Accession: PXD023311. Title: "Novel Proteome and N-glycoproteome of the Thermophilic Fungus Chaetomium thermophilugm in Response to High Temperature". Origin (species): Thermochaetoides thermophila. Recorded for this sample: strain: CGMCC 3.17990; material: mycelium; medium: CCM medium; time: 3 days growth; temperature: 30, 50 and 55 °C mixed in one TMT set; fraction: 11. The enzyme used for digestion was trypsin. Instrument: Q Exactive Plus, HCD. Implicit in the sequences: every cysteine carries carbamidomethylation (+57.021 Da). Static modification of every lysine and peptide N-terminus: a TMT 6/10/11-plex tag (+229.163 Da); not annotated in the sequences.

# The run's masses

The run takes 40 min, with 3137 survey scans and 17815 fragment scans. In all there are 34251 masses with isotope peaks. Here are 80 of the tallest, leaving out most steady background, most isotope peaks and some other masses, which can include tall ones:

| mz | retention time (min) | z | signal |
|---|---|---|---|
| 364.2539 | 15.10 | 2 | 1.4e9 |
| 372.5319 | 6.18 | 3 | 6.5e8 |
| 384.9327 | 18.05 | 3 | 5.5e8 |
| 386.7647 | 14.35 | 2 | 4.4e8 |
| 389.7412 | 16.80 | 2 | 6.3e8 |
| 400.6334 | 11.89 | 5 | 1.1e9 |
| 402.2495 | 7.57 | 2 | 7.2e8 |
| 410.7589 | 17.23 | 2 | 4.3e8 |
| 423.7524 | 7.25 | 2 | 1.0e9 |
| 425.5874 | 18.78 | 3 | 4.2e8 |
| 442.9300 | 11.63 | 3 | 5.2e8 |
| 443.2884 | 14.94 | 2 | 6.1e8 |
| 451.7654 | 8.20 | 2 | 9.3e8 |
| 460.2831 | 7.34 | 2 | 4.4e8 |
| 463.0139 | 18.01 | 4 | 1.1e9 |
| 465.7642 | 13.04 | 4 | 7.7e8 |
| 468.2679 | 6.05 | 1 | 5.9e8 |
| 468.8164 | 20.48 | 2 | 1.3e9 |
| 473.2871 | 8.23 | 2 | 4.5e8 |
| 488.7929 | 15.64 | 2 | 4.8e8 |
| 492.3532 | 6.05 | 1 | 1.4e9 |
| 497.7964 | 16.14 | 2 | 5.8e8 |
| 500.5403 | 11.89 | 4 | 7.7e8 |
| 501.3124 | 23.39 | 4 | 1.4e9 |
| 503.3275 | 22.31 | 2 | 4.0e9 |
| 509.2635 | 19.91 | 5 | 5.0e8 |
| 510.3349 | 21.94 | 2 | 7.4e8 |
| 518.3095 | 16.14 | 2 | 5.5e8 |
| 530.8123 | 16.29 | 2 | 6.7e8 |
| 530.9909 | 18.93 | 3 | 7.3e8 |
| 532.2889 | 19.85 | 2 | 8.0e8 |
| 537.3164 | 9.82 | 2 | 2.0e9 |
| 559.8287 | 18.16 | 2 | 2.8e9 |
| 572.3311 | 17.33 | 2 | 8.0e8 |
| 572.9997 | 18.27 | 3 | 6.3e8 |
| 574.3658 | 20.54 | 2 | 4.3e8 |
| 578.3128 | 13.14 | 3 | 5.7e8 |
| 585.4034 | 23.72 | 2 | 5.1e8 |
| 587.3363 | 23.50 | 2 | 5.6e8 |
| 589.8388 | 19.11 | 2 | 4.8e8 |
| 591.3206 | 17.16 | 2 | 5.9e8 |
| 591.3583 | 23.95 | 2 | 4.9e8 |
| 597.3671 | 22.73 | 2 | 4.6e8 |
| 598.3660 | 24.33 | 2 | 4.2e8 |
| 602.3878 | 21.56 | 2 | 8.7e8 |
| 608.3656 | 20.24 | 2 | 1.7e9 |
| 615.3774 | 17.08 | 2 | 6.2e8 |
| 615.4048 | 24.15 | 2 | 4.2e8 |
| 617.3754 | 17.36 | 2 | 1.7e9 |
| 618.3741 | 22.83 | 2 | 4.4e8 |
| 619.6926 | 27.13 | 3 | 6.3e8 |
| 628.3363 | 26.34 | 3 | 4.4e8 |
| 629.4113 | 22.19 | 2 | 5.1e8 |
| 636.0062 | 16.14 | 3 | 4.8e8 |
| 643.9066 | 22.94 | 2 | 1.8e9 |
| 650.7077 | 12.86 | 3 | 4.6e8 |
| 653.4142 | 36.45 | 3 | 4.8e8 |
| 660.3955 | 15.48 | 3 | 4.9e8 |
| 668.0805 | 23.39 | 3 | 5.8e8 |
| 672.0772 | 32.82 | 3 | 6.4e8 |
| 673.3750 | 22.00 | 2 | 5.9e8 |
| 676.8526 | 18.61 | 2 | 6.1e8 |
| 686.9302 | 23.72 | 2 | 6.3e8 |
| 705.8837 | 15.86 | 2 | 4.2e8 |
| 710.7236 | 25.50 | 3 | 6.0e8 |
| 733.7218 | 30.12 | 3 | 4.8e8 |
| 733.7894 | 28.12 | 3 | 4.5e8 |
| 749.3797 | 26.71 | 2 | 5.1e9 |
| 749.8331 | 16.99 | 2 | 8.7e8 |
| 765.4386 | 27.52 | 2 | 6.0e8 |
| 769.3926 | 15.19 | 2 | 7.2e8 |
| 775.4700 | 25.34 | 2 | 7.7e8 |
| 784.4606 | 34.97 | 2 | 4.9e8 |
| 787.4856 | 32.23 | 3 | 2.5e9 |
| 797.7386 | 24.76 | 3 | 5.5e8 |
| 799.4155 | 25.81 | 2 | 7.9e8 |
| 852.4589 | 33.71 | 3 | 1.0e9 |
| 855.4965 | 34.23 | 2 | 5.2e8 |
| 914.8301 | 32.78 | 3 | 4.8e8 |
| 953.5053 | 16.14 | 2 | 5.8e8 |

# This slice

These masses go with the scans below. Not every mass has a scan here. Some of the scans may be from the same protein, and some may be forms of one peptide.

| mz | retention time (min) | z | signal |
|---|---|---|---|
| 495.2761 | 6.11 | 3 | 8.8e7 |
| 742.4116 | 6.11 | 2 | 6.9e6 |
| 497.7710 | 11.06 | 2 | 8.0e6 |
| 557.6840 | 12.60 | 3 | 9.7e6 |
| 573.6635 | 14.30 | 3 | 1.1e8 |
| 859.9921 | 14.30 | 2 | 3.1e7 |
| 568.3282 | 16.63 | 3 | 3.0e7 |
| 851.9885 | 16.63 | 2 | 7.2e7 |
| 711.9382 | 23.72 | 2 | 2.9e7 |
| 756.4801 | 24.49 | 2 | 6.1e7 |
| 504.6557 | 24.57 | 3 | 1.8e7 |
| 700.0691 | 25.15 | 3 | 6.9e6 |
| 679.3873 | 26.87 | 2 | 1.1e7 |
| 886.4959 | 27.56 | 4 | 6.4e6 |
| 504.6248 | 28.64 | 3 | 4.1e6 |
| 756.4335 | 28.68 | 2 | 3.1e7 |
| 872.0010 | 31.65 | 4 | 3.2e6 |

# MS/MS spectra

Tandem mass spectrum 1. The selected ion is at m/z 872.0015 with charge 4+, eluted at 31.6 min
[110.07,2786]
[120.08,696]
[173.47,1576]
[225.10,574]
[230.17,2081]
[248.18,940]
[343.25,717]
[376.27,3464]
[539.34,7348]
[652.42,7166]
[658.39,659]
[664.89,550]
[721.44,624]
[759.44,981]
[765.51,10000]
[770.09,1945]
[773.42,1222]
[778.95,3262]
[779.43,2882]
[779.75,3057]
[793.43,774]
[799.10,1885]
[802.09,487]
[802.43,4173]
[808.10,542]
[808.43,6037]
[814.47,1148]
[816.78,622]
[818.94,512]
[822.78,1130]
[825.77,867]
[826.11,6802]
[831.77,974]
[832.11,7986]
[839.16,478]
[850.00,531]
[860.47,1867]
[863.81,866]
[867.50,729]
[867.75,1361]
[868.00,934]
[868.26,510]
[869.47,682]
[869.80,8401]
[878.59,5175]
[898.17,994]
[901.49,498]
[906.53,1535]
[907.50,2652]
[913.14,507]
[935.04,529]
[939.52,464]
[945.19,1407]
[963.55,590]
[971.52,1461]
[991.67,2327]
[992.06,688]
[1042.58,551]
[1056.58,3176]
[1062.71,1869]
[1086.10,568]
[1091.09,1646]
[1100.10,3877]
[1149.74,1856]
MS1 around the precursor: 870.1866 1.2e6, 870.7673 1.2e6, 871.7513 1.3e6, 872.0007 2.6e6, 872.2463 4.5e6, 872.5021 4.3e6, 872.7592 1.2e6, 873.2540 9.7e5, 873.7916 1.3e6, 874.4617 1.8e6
Leading candidate: ISEVTPDKIDALAGGGESHSALILLYK (prob. 0.99)
Peak identities:
| m/z | ion |
|---|---|
| 765.51 | y4 |
| 869.80 | b22³⁺ |
| 832.11 | b21³⁺ |
| 539.34 | y2 |
| 652.42 | y3 |
| 808.43 | b20³⁺ |
| 878.59 | y5 |
| 1100.10 | b18²⁺ |
| 376.27 | y1 |
| 778.95 | b10²⁺ |
| 1056.58 | b17²⁺ |
| 110.07 | immonium H |
| 907.50 | b23³⁺ |
| 991.67 | y6 |
| 230.17 | cleaved tag |
| 1062.71 | y7 |
| 1149.74 | y8 |
| 1091.09 | b18-H2O²⁺ |
| 906.53 | b13²⁺ |
| 971.52 | b7 |
| 945.19 | b24³⁺ |
| 867.75 | parent-NH3⁴⁺ |
| 814.47 | b11²⁺ |
| 759.44 | b5 |
| 868.00 | parent-NH3⁴⁺ isotope |
| 867.50 | parent-H2O⁴⁺ |
| 343.25 | b1 |
| 992.06 | b16²⁺ |
| 658.39 | b4 |
| 721.44 | b9²⁺ |
| 963.55 | b15²⁺ |
| 225.10 | internal-SH |
| 664.89 | b8²⁺ |
| 935.04 | b14²⁺ |
| 868.26 | parent-NH3⁴⁺ 2nd isotope |

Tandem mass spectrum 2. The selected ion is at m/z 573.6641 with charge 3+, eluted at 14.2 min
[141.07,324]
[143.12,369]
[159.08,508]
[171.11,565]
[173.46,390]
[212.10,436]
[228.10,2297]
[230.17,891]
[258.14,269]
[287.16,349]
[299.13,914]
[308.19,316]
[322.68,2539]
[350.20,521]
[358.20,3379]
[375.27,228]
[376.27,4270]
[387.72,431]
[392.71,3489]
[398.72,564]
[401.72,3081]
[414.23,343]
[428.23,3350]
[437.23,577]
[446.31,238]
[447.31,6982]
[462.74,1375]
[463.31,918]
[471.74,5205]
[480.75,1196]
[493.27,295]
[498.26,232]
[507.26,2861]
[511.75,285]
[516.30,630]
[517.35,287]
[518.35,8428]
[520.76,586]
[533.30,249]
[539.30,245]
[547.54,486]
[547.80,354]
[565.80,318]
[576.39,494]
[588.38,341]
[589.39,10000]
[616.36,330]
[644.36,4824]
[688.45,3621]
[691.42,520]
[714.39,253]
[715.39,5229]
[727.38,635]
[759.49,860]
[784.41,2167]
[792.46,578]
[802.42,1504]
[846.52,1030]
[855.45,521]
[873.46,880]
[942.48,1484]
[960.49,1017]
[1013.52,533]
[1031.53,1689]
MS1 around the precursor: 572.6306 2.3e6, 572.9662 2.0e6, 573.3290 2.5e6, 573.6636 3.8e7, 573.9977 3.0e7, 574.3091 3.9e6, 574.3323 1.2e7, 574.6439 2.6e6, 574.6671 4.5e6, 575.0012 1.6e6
Leading candidate: SAGAGAASASAVAAAK (prob. 0.99)
Peak identities:
| m/z | ion |
|---|---|
| 589.39 | y4 |
| 518.35 | y3 |
| 447.31 | y2 |
| 715.39 | b7 |
| 644.36 | b6 |
| 376.27 | y1 |
| 688.45 | y5 |
| 784.41 | b8-H2O |
| 1031.53 | b11 |
| 802.42 | b8 |
| 942.48 | b10-H2O |
| 846.52 | y7 |
| 960.49 | b10 |
| 230.17 | cleaved tag |
| 873.46 | b9 |
| 759.49 | y6 |
| 516.30 | b4 |
| 171.11 | internal-AV |
| 1013.52 | b11-H2O |
| 855.45 | b9-H2O |
| 159.08 | internal-AS |
| 143.12 | internal-AV-CO |
| 616.36 | a6 |
| 141.07 | internal-AS-H2O |
| 258.14 | internal-SAV |

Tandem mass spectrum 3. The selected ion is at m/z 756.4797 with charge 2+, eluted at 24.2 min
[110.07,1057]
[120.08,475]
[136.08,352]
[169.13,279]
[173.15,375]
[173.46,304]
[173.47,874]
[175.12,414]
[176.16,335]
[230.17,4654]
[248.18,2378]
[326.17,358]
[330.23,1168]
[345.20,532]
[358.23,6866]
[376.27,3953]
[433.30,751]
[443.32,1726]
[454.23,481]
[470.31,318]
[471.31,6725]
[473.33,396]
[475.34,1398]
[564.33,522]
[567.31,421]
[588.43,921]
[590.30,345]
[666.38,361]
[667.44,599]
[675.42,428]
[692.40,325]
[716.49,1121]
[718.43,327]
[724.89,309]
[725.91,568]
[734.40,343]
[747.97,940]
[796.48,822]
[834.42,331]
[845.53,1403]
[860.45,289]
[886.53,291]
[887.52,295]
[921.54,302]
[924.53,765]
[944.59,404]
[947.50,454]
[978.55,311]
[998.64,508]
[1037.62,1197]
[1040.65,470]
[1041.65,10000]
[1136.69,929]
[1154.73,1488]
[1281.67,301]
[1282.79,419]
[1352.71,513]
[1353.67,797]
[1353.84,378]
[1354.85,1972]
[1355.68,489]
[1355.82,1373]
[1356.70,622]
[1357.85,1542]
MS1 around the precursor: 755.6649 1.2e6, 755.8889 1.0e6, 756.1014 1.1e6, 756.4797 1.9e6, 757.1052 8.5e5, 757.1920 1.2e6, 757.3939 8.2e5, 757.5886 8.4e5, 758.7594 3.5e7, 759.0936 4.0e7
Leading candidate: QIPVEQLVK (prob. 0.99)
Peak identities:
| m/z | ion |
|---|---|
| 1041.65 | y7 |
| 358.23 | b1 |
| 471.31 | b2 |
| 230.17 | cleaved tag |
| 376.27 | y1 |
| 443.32 | a2 |
| 1154.73 | y8 |
| 845.53 | y5 |
| 475.34 | y2 |
| 1037.62 | b7 |
| 330.23 | a1 |
| 716.49 | y4 |
| 747.97 | parent-NH3²⁺ |
| 1136.69 | b8 |
| 588.43 | y3 |
| 796.48 | b5 |
| 924.53 | b6 |
| 667.44 | b4 |
| 454.23 | internal-PVEQ |
| 567.31 | internal-PVEQL |
| 944.59 | y6 |
| 666.38 | internal-PVEQLV |
| 326.17 | internal-PVE |

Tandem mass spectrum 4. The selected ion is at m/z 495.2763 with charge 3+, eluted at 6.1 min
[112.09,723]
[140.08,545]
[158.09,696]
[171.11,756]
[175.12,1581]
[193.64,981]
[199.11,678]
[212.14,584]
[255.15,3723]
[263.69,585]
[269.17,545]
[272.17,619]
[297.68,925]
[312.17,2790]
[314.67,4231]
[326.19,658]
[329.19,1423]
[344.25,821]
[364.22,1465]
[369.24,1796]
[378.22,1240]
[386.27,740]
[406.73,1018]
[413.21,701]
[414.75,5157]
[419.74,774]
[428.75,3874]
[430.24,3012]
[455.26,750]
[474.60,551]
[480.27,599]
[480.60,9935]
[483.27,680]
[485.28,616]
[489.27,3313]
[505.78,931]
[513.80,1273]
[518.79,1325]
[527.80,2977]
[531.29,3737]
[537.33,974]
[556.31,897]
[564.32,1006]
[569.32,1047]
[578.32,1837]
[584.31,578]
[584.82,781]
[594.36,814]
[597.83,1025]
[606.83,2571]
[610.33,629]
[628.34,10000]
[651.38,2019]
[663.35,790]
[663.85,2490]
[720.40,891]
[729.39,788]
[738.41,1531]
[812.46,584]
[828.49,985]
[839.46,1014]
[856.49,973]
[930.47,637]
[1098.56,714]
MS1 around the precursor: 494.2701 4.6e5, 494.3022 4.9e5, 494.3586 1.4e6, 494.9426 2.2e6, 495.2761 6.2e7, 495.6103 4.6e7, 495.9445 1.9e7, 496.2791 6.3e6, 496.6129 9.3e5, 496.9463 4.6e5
Leading candidate: RPAGGSTPTTGPR (prob. 0.99)
Peak identities:
| m/z | ion |
|---|---|
| 628.34 | y6 |
| 314.67 | y6²⁺ |
| 428.75 | b7²⁺ |
| 531.29 | y5 |
| 255.15 | y2-NH3 |
| 489.27 | parent-H2O³⁺ |
| 430.24 | y4 |
| 527.80 | b9²⁺ |
| 312.17 | y3-NH3 |
| 606.83 | b11²⁺ |
| 651.38 | b5-NH3 |
| 578.32 | b10²⁺ |
| 175.12 | y1 |
| 738.41 | b6-NH3 |
| 329.19 | y3 |
| 518.79 | b9-H2O²⁺ |
| 378.22 | b6²⁺ |
| 569.32 | b10-H2O²⁺ |
| 597.83 | b11-H2O²⁺ |
| 839.46 | b7-NH3 |
| 828.49 | a7 |
| 193.64 | b1²⁺ |
| 537.33 | b3-NH3 |
| 856.49 | b7 |
| 297.68 | b4-NH3²⁺ |
| 594.36 | b4-NH3 |
| 729.39 | y7 |
| 419.74 | b7-H2O²⁺ |
| 171.11 | internal-TP-CO |
| 386.27 | b1 |
| 112.09 | immonium R-NH3 |
| 1098.56 | y12 |
| 413.21 | y4-NH3 |
| 158.09 | y1-NH3 |
| 199.11 | internal-TP |
| 326.19 | b5-NH3²⁺ |
| 930.47 | y10 |
| 610.33 | y6-H2O |
| 272.17 | y2 |
| 269.17 | b3-NH3²⁺ |

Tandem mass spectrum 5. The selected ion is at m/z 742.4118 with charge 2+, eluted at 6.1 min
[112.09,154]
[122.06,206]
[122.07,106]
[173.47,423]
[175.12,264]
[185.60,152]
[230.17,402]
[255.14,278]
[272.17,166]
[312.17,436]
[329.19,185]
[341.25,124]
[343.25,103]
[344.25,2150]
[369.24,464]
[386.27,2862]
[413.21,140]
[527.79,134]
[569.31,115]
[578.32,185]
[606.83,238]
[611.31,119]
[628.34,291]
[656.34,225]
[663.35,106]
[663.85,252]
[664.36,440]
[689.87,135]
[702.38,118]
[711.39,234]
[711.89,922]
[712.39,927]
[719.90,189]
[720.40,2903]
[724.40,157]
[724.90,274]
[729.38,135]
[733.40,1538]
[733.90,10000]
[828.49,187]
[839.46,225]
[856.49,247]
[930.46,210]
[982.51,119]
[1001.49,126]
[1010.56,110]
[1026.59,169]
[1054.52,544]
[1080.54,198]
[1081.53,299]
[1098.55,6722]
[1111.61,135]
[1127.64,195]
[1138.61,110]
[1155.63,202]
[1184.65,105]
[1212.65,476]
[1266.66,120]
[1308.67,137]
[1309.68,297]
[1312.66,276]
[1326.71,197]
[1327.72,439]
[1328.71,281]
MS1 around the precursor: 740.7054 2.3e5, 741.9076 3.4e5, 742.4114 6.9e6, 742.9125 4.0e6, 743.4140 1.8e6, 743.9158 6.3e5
The same neutral mass as scan 4, in a different charge state and at about the same time. The peaks in common include scan 4's b11²⁺, y1, y2, y3, y6, y7, y10 and y12.
Leading candidate: RPAGGSTPTTGPR (prob. 0.99)
Peak identities:
| m/z | ion |
|---|---|
| 733.90 | parent-NH3²⁺ |
| 1098.55 | y12 |
| 386.27 | b1 |
| 733.40 | parent-H2O²⁺ |
| 1212.65 | b11 |
| 312.17 | y3-NH3 |
| 230.17 | cleaved tag |
| 1081.53 | y12-NH3 |
| 628.34 | y6 |
| 255.14 | y2-NH3 |
| 175.12 | y1 |
| 856.49 | b7 |
| 606.83 | b11²⁺ |
| 839.46 | b7-NH3 |
| 930.46 | y10 |
| 1155.63 | b10 |
| 1080.54 | y12-H2O |
| 1127.64 | a10 |
| 828.49 | a7 |
| 578.32 | b10²⁺ |
| 329.19 | y3 |
| 272.17 | y2 |
| 112.09 | immonium R-NH3 |
| 413.21 | y4-NH3 |
| 729.38 | y7 |
| 527.79 | b9²⁺ |
| 1001.49 | y11 |
| 611.31 | y6-NH3 |
| 569.31 | b10-H2O²⁺ |
| 1138.61 | b10-NH3 |
| 1184.65 | a11 |

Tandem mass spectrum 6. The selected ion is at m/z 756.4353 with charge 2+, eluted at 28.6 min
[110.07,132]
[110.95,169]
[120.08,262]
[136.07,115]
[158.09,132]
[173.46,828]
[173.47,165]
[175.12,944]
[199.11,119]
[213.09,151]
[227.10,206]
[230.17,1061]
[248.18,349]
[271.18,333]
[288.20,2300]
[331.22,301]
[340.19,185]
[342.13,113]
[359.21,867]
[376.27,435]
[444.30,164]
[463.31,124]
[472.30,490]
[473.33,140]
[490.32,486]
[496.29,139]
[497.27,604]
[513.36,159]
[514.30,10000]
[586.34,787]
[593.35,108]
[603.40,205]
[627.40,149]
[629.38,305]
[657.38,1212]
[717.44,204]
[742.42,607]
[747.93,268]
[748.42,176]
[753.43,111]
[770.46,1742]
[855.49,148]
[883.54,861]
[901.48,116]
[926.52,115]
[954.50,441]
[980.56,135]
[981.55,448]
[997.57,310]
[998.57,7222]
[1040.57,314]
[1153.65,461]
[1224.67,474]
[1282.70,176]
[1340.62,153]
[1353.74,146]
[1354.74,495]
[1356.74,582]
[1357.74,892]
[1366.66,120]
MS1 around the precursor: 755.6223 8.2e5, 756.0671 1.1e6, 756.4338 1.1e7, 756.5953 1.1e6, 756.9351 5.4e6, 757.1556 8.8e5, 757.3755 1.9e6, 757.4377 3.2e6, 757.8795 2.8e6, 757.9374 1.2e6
Leading candidate: ELNALIDPELR (prob. 0.99)
Peak identities:
| m/z | ion |
|---|---|
| 514.30 | y4 |
| 998.57 | b7 |
| 288.20 | y2 |
| 770.46 | b5 |
| 657.38 | b4 |
| 230.17 | cleaved tag |
| 175.12 | y1 |
| 359.21 | b1 |
| 883.54 | b6 |
| 586.34 | b3 |
| 497.27 | y4-NH3 |
| 472.30 | b2 |
| 1224.67 | b9 |
| 1153.65 | y10 |
| 981.55 | b7-NH3 |
| 271.18 | y2-NH3 |
| 1040.57 | y9 |
| 629.38 | a4 |
| 331.22 | a1 |
| 747.93 | parent-NH3²⁺ |
| 227.10 | internal-PE |
| 340.19 | internal-PEL |
| 444.30 | a2 |
| 213.09 | internal-DP |
| 855.49 | y7 |
| 496.29 | y4-H2O |
| 980.56 | b7-H2O |
| 158.09 | y1-NH3 |
| 199.11 | internal-PE-CO |
| 926.52 | y8 |
| 342.13 | internal-DPE |
| 753.43 | b5-NH3 |

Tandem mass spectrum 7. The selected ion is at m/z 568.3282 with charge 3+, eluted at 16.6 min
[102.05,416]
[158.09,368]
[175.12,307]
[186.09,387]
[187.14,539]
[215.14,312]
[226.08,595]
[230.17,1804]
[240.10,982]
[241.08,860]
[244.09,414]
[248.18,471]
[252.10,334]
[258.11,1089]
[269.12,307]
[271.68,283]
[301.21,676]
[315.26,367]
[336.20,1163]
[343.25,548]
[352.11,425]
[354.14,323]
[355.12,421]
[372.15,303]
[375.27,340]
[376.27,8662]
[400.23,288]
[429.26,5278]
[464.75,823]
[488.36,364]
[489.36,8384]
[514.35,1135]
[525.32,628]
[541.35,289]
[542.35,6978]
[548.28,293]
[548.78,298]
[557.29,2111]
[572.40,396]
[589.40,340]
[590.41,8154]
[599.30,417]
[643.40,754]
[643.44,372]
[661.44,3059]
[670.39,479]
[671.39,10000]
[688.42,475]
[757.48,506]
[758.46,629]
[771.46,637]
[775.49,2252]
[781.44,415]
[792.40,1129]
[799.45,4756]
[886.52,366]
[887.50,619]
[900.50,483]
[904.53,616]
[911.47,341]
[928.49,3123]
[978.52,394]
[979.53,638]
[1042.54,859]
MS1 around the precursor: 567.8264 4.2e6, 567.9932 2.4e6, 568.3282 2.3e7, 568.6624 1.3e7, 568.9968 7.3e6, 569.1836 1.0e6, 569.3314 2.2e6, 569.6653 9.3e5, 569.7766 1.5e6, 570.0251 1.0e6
Leading candidate: AQLEQENATLK (prob. 0.99)
Peak identities:
| m/z | ion |
|---|---|
| 671.39 | b4 |
| 376.27 | y1 |
| 489.36 | y2 |
| 590.41 | y3 |
| 542.35 | b3 |
| 429.26 | b2 |
| 799.45 | b5 |
| 928.49 | b6 |
| 661.44 | y4 |
| 775.49 | y5 |
| 230.17 | cleaved tag |
| 514.35 | a3 |
| 258.11 | internal-EQ |
| 240.10 | internal-EQ-H2O |
| 1042.54 | b7 |
| 643.40 | a4 |
| 301.21 | b1 |
| 771.46 | a5 |
| 758.46 | y5-NH3 |
| 525.32 | b3-NH3 |
| 887.50 | y6-NH3 |
| 904.53 | y6 |
| 226.08 | internal-EN-H2O |
| 187.14 | internal-TL-CO |
| 757.48 | y5-H2O |
| 900.50 | a6 |
| 102.05 | immonium E |
| 781.44 | b5-H2O |
| 244.09 | internal-EN |
| 572.40 | y3-H2O |
| 186.09 | internal-NA |
| 158.09 | internal-NA-CO |
| 886.52 | y6-H2O |
| 911.47 | b6-NH3 |
| 354.14 | internal-QEN-H2O |
| 215.14 | internal-TL |
| 372.15 | internal-QEN |

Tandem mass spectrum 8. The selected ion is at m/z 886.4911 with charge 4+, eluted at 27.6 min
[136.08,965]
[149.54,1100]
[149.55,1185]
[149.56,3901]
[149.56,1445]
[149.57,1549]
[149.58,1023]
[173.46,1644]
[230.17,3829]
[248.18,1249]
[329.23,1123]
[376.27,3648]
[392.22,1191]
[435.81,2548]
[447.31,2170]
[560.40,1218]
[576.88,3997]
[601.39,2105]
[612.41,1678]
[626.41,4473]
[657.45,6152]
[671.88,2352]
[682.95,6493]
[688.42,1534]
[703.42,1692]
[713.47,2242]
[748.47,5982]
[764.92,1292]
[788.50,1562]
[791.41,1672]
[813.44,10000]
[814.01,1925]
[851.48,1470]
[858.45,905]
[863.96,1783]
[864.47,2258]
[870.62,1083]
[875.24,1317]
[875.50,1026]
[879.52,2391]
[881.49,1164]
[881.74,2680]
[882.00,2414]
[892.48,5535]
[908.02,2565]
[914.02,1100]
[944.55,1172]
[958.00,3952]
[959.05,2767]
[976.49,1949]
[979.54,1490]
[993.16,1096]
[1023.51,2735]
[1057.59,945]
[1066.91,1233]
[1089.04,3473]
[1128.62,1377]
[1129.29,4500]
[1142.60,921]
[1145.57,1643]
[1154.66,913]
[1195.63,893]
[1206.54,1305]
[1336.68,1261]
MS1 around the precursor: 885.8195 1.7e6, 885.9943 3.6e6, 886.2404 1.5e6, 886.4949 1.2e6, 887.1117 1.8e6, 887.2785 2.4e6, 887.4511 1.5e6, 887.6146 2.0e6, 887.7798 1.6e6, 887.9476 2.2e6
Leading candidate: LGLKPGQVIMMMGTPGEGGGAIQRPTEK with an M+2 precursor (prob. 0.90)
Peak identities:
| m/z | ion |
|---|---|
| 813.44 | y14²⁺ |
| 682.95 | b9²⁺ |
| 748.47 | b10²⁺ |
| 892.48 | y16²⁺ |
| 626.41 | b8²⁺ |
| 576.88 | b7²⁺ |
| 958.00 | y17²⁺ |
| 230.17 | cleaved tag |
| 376.27 | y1 |
| 1089.04 | y19²⁺ |
| 1023.51 | y18²⁺ |
| 881.74 | parent-NH3⁴⁺ |
| 908.02 | b13²⁺ |
| 435.81 | b4²⁺ |
| 882.00 | parent-NH3⁴⁺ isotope |
| 879.52 | b12²⁺ |
| 671.88 | y11²⁺ |
| 864.47 | y15²⁺ isotope |
| 863.96 | y15²⁺ |
| 703.42 | y4 |
| 1145.57 | y20²⁺ |
| 1128.62 | b18²⁺ |
| 764.92 | y13²⁺ |
| 1066.91 | y27³⁺ |
| 881.49 | parent-H2O⁴⁺ |
| 870.62 | b4 |

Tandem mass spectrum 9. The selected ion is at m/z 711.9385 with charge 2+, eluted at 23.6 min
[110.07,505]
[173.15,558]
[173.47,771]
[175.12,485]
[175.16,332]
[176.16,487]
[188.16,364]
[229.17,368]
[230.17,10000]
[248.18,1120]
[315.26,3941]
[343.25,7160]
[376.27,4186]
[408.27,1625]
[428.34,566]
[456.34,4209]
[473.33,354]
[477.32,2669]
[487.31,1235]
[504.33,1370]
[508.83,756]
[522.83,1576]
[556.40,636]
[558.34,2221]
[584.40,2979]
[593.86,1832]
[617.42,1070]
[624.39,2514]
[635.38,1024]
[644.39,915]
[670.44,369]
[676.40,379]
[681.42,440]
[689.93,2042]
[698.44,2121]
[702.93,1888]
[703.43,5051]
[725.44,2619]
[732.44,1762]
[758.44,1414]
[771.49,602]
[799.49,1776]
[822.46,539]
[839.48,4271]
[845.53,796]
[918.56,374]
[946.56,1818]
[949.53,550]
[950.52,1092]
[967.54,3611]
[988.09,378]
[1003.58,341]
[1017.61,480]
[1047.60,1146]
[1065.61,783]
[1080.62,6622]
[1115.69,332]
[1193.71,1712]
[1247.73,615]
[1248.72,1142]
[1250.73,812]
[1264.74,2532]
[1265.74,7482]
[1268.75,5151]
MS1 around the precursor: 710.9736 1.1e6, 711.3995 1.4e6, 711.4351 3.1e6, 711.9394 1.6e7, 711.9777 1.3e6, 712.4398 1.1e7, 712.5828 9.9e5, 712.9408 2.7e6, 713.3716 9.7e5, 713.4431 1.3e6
Leading candidate: ILQNTFTK (prob. 0.99)
Peak identities:
| m/z | ion |
|---|---|
| 230.17 | cleaved tag |
| 343.25 | b1 |
| 1080.62 | y7 |
| 703.43 | parent-NH3²⁺ |
| 839.48 | y5 |
| 456.34 | b2 |
| 376.27 | y1 |
| 315.26 | a1 |
| 967.54 | y6 |
| 584.40 | b3 |
| 477.32 | y2 |
| 725.44 | y4 |
| 624.39 | y3 |
| 698.44 | b4 |
| 702.93 | parent-H2O²⁺ |
| 946.56 | b6 |
| 799.49 | b5 |
| 1047.60 | b7 |
| 950.52 | y6-NH3 |
| 556.40 | a3 |
| 771.49 | a5 |
| 428.34 | a2 |
| 949.53 | y6-H2O |
| 822.46 | y5-NH3 |
| 681.42 | b4-NH3 |
| 918.56 | a6 |
| 670.44 | a4 |

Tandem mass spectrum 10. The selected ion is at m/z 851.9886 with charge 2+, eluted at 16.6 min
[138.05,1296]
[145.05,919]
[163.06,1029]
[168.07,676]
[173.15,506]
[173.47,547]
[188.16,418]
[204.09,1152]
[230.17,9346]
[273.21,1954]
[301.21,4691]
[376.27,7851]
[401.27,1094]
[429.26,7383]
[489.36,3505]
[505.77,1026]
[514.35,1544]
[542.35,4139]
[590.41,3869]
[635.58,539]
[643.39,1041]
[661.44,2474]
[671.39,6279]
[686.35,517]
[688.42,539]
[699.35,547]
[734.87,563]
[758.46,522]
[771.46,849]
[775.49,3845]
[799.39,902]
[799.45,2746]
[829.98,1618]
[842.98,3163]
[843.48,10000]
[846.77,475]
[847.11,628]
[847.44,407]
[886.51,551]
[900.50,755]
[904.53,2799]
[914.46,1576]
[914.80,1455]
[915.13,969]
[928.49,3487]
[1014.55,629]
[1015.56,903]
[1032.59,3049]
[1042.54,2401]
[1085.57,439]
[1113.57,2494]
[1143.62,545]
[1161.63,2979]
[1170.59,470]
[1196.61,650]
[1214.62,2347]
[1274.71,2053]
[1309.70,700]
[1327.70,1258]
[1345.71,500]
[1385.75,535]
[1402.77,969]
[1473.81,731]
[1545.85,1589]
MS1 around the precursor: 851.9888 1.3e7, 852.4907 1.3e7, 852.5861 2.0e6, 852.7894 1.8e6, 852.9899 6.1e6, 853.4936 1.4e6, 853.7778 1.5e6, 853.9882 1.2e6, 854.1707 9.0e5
Same neutral mass as scan 7, in a different charge state and at about the same time. Shared peaks include scan 7's b6, b7, y1, y2, y3, y4, y5 and y6.
Leading candidate: AQLEQENATLK (prob. 0.99)
Peak identities:
| m/z | ion |
|---|---|
| 843.48 | parent-NH3²⁺ |
| 230.17 | cleaved tag |
| 376.27 | y1 |
| 429.26 | b2 |
| 671.39 | b4 |
| 301.21 | b1 |
| 542.35 | b3 |
| 590.41 | y3 |
| 775.49 | y5 |
| 489.36 | y2 |
| 928.49 | b6 |
| 842.98 | parent-H2O²⁺ |
| 1032.59 | y7 |
| 1161.63 | y8 |
| 904.53 | y6 |
| 799.45 | b5 |
| 1113.57 | b8 |
| 661.44 | y4 |
| 1042.54 | b7 |
| 1214.62 | b9 |
| 1274.71 | y9 |
| 273.21 | a1 |
| 514.35 | a3 |
| 1327.70 | b10 |
| 401.27 | a2 |
| 643.39 | a4 |
| 1402.77 | y10 |
| 1015.56 | y7-NH3 |
| 771.46 | a5 |
| 900.50 | a6 |
| 1309.70 | b10-H2O |
| 1196.61 | b9-H2O |
| 886.51 | y6-H2O |
| 1143.62 | y8-H2O |
| 1385.75 | y10-NH3 |
| 758.46 | y5-NH3 |
| 1085.57 | a8 |

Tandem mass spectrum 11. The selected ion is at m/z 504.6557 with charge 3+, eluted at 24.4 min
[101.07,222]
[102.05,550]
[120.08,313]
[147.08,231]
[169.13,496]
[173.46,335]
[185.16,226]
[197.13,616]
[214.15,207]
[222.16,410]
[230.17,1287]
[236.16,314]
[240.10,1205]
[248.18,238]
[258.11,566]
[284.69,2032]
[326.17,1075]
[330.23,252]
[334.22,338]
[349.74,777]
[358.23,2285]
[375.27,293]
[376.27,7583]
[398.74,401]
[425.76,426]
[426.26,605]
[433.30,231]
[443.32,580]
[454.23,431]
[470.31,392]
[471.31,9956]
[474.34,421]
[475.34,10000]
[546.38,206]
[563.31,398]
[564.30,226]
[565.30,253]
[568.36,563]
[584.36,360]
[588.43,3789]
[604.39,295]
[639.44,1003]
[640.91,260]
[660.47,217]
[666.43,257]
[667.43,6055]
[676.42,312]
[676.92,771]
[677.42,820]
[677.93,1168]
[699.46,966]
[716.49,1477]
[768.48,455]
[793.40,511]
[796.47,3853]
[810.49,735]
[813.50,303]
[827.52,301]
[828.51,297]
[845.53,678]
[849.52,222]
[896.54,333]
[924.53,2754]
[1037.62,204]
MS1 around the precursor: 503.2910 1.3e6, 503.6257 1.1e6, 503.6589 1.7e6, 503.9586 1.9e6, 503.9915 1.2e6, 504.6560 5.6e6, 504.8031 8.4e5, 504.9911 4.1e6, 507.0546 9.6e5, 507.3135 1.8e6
Same neutral mass as scan 3, in a different charge state and at about the same time. Shared peaks include that scan's b5, b6, b7, y1, y2, y3, y4 and y5.
Leading candidate: QIPVEQLVK (prob. 0.99)
Peak identities:
| m/z | ion |
|---|---|
| 475.34 | y2 |
| 471.31 | b2 |
| 376.27 | y1 |
| 667.43 | b4 |
| 796.47 | b5 |
| 588.43 | y3 |
| 924.53 | b6 |
| 358.23 | b1 |
| 716.49 | y4 |
| 230.17 | cleaved tag |
| 240.10 | internal-EQ-H2O |
| 326.17 | internal-PVE |
| 639.44 | a4 |
| 699.46 | y4-NH3 |
| 845.53 | y5 |
| 197.13 | internal-PV |
| 443.32 | a2 |
| 258.11 | internal-EQ |
| 568.36 | b3 |
| 102.05 | immonium E |
| 169.13 | internal-PV-CO |
| 768.48 | a5 |
| 454.23 | internal-PVEQ |
| 896.54 | a6 |
| 827.52 | y5-H2O |
| 330.23 | a1 |
| 101.07 | immonium Q |
| 1037.62 | b7 |

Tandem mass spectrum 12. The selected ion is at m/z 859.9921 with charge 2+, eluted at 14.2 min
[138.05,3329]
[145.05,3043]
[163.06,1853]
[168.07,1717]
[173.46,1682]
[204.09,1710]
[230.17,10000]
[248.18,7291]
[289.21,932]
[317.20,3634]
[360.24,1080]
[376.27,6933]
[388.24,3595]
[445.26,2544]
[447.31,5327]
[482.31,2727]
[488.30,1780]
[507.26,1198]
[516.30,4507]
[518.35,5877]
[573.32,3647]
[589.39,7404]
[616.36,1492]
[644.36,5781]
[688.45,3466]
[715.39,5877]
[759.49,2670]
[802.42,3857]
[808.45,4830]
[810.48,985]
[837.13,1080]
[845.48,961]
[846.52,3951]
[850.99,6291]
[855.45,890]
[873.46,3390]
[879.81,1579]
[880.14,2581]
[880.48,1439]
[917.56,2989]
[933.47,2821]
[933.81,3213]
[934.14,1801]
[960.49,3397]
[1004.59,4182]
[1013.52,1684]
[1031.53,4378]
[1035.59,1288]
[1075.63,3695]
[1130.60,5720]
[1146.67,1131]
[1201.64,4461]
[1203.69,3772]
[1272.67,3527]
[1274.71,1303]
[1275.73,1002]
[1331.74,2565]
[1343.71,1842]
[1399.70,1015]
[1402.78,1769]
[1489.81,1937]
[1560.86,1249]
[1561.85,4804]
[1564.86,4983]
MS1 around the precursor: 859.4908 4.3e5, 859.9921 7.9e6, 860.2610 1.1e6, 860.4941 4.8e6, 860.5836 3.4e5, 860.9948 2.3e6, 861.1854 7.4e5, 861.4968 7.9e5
Same neutral mass as scan 2, at another charge and at about the same time. Shared peaks include scan 2's b11, y1, y2, y3, y4, y5, y6 and y7.
Leading candidate: SAGAGAASASAVAAAK (prob. 0.99)
Peak identities:
| m/z | ion |
|---|---|
| 230.17 | cleaved tag |
| 589.39 | y4 |
| 376.27 | y1 |
| 850.99 | parent-H2O²⁺ |
| 518.35 | y3 |
| 715.39 | b7 |
| 644.36 | b6 |
| 1130.60 | b12 |
| 447.31 | y2 |
| 516.30 | b4 |
| 1201.64 | b13 |
| 1031.53 | b11 |
| 1004.59 | y9 |
| 846.52 | y7 |
| 802.42 | b8 |
| 1203.69 | y12 |
| 1075.63 | y10 |
| 573.32 | b5 |
| 317.20 | b1 |
| 388.24 | b2 |
| 1272.67 | b14 |
| 688.45 | y5 |
| 960.49 | b10 |
| 873.46 | b9 |
| 917.56 | y8 |
| 759.49 | y6 |
| 1331.74 | y14 |
| 445.26 | b3 |
| 1343.71 | b15 |
| 488.30 | a4 |
| 1402.78 | y15 |
| 1013.52 | b11-H2O |
| 616.36 | a6 |
| 1146.67 | y11 |
| 360.24 | a2 |
| 289.21 | a1 |
| 855.45 | b9-H2O |

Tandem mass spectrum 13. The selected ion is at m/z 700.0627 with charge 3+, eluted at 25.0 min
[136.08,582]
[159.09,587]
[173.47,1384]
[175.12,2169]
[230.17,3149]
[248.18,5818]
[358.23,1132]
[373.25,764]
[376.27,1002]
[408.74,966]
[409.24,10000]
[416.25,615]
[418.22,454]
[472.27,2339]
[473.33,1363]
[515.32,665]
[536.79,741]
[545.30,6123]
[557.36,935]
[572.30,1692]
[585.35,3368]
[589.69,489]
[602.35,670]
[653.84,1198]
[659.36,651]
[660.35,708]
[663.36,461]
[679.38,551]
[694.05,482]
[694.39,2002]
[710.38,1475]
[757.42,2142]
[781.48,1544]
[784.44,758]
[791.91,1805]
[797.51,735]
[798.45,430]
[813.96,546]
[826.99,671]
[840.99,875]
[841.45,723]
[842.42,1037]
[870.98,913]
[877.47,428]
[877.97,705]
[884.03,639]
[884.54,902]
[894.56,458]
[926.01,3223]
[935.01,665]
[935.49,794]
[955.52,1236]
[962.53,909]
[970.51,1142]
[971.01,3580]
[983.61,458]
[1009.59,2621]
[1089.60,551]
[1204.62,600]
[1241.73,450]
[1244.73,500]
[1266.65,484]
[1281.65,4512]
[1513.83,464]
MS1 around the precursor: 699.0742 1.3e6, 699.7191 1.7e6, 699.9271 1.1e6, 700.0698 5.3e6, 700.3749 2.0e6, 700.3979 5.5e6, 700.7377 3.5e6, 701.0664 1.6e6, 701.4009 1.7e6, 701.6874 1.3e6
Leading candidate: unassigned

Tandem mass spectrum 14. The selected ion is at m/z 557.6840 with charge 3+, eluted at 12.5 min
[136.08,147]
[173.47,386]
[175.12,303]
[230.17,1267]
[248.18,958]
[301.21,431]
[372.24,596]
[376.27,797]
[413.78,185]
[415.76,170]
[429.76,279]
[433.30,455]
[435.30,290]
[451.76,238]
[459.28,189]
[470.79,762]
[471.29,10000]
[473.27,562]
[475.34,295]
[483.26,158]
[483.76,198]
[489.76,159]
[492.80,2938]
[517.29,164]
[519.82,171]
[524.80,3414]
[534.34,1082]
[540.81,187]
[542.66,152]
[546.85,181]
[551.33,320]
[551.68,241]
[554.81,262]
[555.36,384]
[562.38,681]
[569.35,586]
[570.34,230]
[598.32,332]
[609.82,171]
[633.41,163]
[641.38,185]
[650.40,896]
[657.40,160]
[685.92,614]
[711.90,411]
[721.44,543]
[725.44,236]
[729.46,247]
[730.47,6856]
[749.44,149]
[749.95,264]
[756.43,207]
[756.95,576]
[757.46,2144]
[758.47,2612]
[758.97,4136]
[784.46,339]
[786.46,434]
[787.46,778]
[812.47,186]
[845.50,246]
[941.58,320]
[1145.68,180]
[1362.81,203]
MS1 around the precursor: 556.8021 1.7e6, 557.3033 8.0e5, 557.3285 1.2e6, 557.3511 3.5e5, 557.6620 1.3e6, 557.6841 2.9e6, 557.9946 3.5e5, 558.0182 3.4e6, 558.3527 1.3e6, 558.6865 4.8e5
Leading candidate: AAPKDPVTGK (prob. 0.99)
Peak identities:
| m/z | ion |
|---|---|
| 471.29 | b5²⁺ |
| 730.47 | y5 |
| 230.17 | cleaved tag |
| 534.34 | y3 |
| 650.40 | y8²⁺ |
| 376.27 | y1 |
| 685.92 | y9²⁺ |
| 372.24 | b2 |
| 569.35 | b7²⁺ |
| 433.30 | y2 |
| 301.21 | b1 |
| 941.58 | b5 |
| 845.50 | y6 |
| 551.68 | parent-H2O³⁺ |
| 570.34 | internal-PKD |
| 413.78 | b4²⁺ |
| 641.38 | internal-APKD |
| 519.82 | b6²⁺ |
| 633.41 | y4 |

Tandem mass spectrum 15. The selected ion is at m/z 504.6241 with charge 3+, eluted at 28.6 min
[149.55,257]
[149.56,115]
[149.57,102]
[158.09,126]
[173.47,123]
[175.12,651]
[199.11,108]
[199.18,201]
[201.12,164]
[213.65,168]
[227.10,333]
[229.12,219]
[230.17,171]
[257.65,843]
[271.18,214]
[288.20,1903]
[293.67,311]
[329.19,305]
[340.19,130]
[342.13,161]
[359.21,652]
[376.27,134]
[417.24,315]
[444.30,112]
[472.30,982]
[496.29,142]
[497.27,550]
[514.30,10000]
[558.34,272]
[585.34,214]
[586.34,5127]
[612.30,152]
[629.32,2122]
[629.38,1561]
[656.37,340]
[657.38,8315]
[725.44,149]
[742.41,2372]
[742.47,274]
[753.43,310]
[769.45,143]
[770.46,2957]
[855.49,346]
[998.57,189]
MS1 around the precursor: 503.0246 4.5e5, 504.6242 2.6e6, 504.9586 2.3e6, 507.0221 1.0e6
The same neutral mass as scan 6, in a different charge state and at about the same time. The peaks in common include that scan's b3, b4, b5, b7, y1, y2, y4 and y7.
Leading candidate: ELNALIDPELR (prob. 0.99)
Peak identities:
| m/z | ion |
|---|---|
| 514.30 | y4 |
| 657.38 | b4 |
| 586.34 | b3 |
| 770.46 | b5 |
| 742.41 | y6 |
| 629.32 | y5 |
| 288.20 | y2 |
| 629.38 | a4 |
| 472.30 | b2 |
| 257.65 | y4²⁺ |
| 359.21 | b1 |
| 175.12 | y1 |
| 497.27 | y4-NH3 |
| 855.49 | y7 |
| 227.10 | internal-PE |
| 417.24 | y3 |
| 753.43 | b5-NH3 |
| 742.47 | a5 |
| 558.34 | a3 |
| 229.12 | internal-ID |
| 271.18 | y2-NH3 |
| 998.57 | b7 |
| 230.17 | cleaved tag |
| 201.12 | internal-ID-CO |
| 342.13 | internal-DPE |
| 612.30 | y5-NH3 |
| 496.29 | y4-H2O |
| 340.19 | internal-PEL |
| 158.09 | y1-NH3 |
| 444.30 | a2 |
| 199.11 | internal-PE-CO |

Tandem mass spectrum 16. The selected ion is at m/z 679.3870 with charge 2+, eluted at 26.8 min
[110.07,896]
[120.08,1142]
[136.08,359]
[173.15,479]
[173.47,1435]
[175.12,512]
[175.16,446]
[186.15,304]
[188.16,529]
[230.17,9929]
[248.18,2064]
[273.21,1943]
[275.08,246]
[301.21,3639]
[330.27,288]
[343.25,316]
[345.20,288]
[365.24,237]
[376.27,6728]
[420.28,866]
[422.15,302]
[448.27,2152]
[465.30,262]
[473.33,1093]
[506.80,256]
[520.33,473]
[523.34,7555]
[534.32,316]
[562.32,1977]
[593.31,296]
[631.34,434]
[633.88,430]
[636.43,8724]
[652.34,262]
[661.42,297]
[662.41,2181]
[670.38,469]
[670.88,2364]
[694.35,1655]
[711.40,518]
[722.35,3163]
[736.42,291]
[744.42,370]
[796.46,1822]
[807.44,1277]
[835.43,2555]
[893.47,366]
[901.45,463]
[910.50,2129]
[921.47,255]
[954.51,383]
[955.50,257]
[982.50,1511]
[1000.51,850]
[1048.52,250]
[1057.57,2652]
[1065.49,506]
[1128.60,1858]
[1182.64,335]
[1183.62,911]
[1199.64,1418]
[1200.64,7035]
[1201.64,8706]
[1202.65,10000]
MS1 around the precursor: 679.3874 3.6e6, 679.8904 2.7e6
Leading candidate: AFNCIFK (prob. 0.99)
Peak identities:
| m/z | ion |
|---|---|
| 230.17 | cleaved tag |
| 636.43 | y3 |
| 523.34 | y2 |
| 376.27 | y1 |
| 301.21 | b1 |
| 722.35 | b4 |
| 1057.57 | y6 |
| 835.43 | b5 |
| 670.88 | parent-NH3²⁺ |
| 448.27 | b2 |
| 910.50 | y5 |
| 562.32 | b3 |
| 273.21 | a1 |
| 796.46 | y4 |
| 694.35 | a4 |
| 982.50 | b6 |
| 807.44 | a5 |
| 120.08 | immonium F |
| 420.28 | a2 |
| 670.38 | parent-H2O²⁺ |
| 954.51 | a6 |
| 893.47 | y5-NH3 |
| 534.32 | a3 |
| 422.15 | internal-FNC |
| 275.08 | internal-NC |

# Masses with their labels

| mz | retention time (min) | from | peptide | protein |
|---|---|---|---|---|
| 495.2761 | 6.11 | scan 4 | RPAGGSTPTTGPR | Putative microtubule binding protein (G0S410) |
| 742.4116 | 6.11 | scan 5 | RPAGGSTPTTGPR | Putative microtubule binding protein (G0S410) |
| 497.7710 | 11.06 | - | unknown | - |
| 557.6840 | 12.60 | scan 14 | AAPKDPVTGK | Ubiquitin carboxyl-terminal hydrolase (G0S0X7) |
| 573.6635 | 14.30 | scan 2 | SAGAGAASASAVAAAK | Putative microtubule binding protein (G0S410) |
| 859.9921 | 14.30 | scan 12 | SAGAGAASASAVAAAK | Putative microtubule binding protein (G0S410) |
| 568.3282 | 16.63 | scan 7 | AQLEQENATLK | Putative microtubule binding protein (G0S410) |
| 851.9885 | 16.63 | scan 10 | AQLEQENATLK | Putative microtubule binding protein (G0S410) |
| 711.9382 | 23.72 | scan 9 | ILQNTFTK | Putative microtubule binding protein (G0S410) |
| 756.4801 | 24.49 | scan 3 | QIPVEQLVK | Putative microtubule binding protein (G0S410) |
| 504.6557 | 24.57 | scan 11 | QIPVEQLVK | Putative microtubule binding protein (G0S410) |
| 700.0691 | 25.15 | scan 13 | unknown | - |
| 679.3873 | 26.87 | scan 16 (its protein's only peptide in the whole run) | AFNCIFK | Importin N-terminal domain-containing protein (G0SB52) (rests on one peptide) |
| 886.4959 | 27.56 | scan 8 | LGLKPGQVIMMMGTPGEGGGAIQRPTEK with an M+2 precursor | Ubiquitin carboxyl-terminal hydrolase (G0S0X7) |
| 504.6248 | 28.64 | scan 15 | ELNALIDPELR | Ubiquitin carboxyl-terminal hydrolase (G0S0X7) |
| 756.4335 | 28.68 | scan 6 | ELNALIDPELR | Ubiquitin carboxyl-terminal hydrolase (G0S0X7) |
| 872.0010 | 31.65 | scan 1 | ISEVTPDKIDALAGGGESHSALILLYK | Ubiquitin carboxyl-terminal hydrolase (G0S0X7) |

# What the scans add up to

- Scans 1, 6, 8, 14 and 15: 4 peptides of Ubiquitin carboxyl-terminal hydrolase (CTHT_0011600, G0S0X7, Chaetomium thermophilum). These scans cover residues 61-88, 441-451, 487-496 and 512-538 of its 549 residues.
- Scans 2, 3, 4, 5, 7, 9, 10, 11 and 12: 5 peptides of Putative microtubule binding protein (CTHT_0022150, G0S410, Chaetomium thermophilum). These scans cover residues 64-71, 77-85, 140-152 and 158-184 of its 255 residues.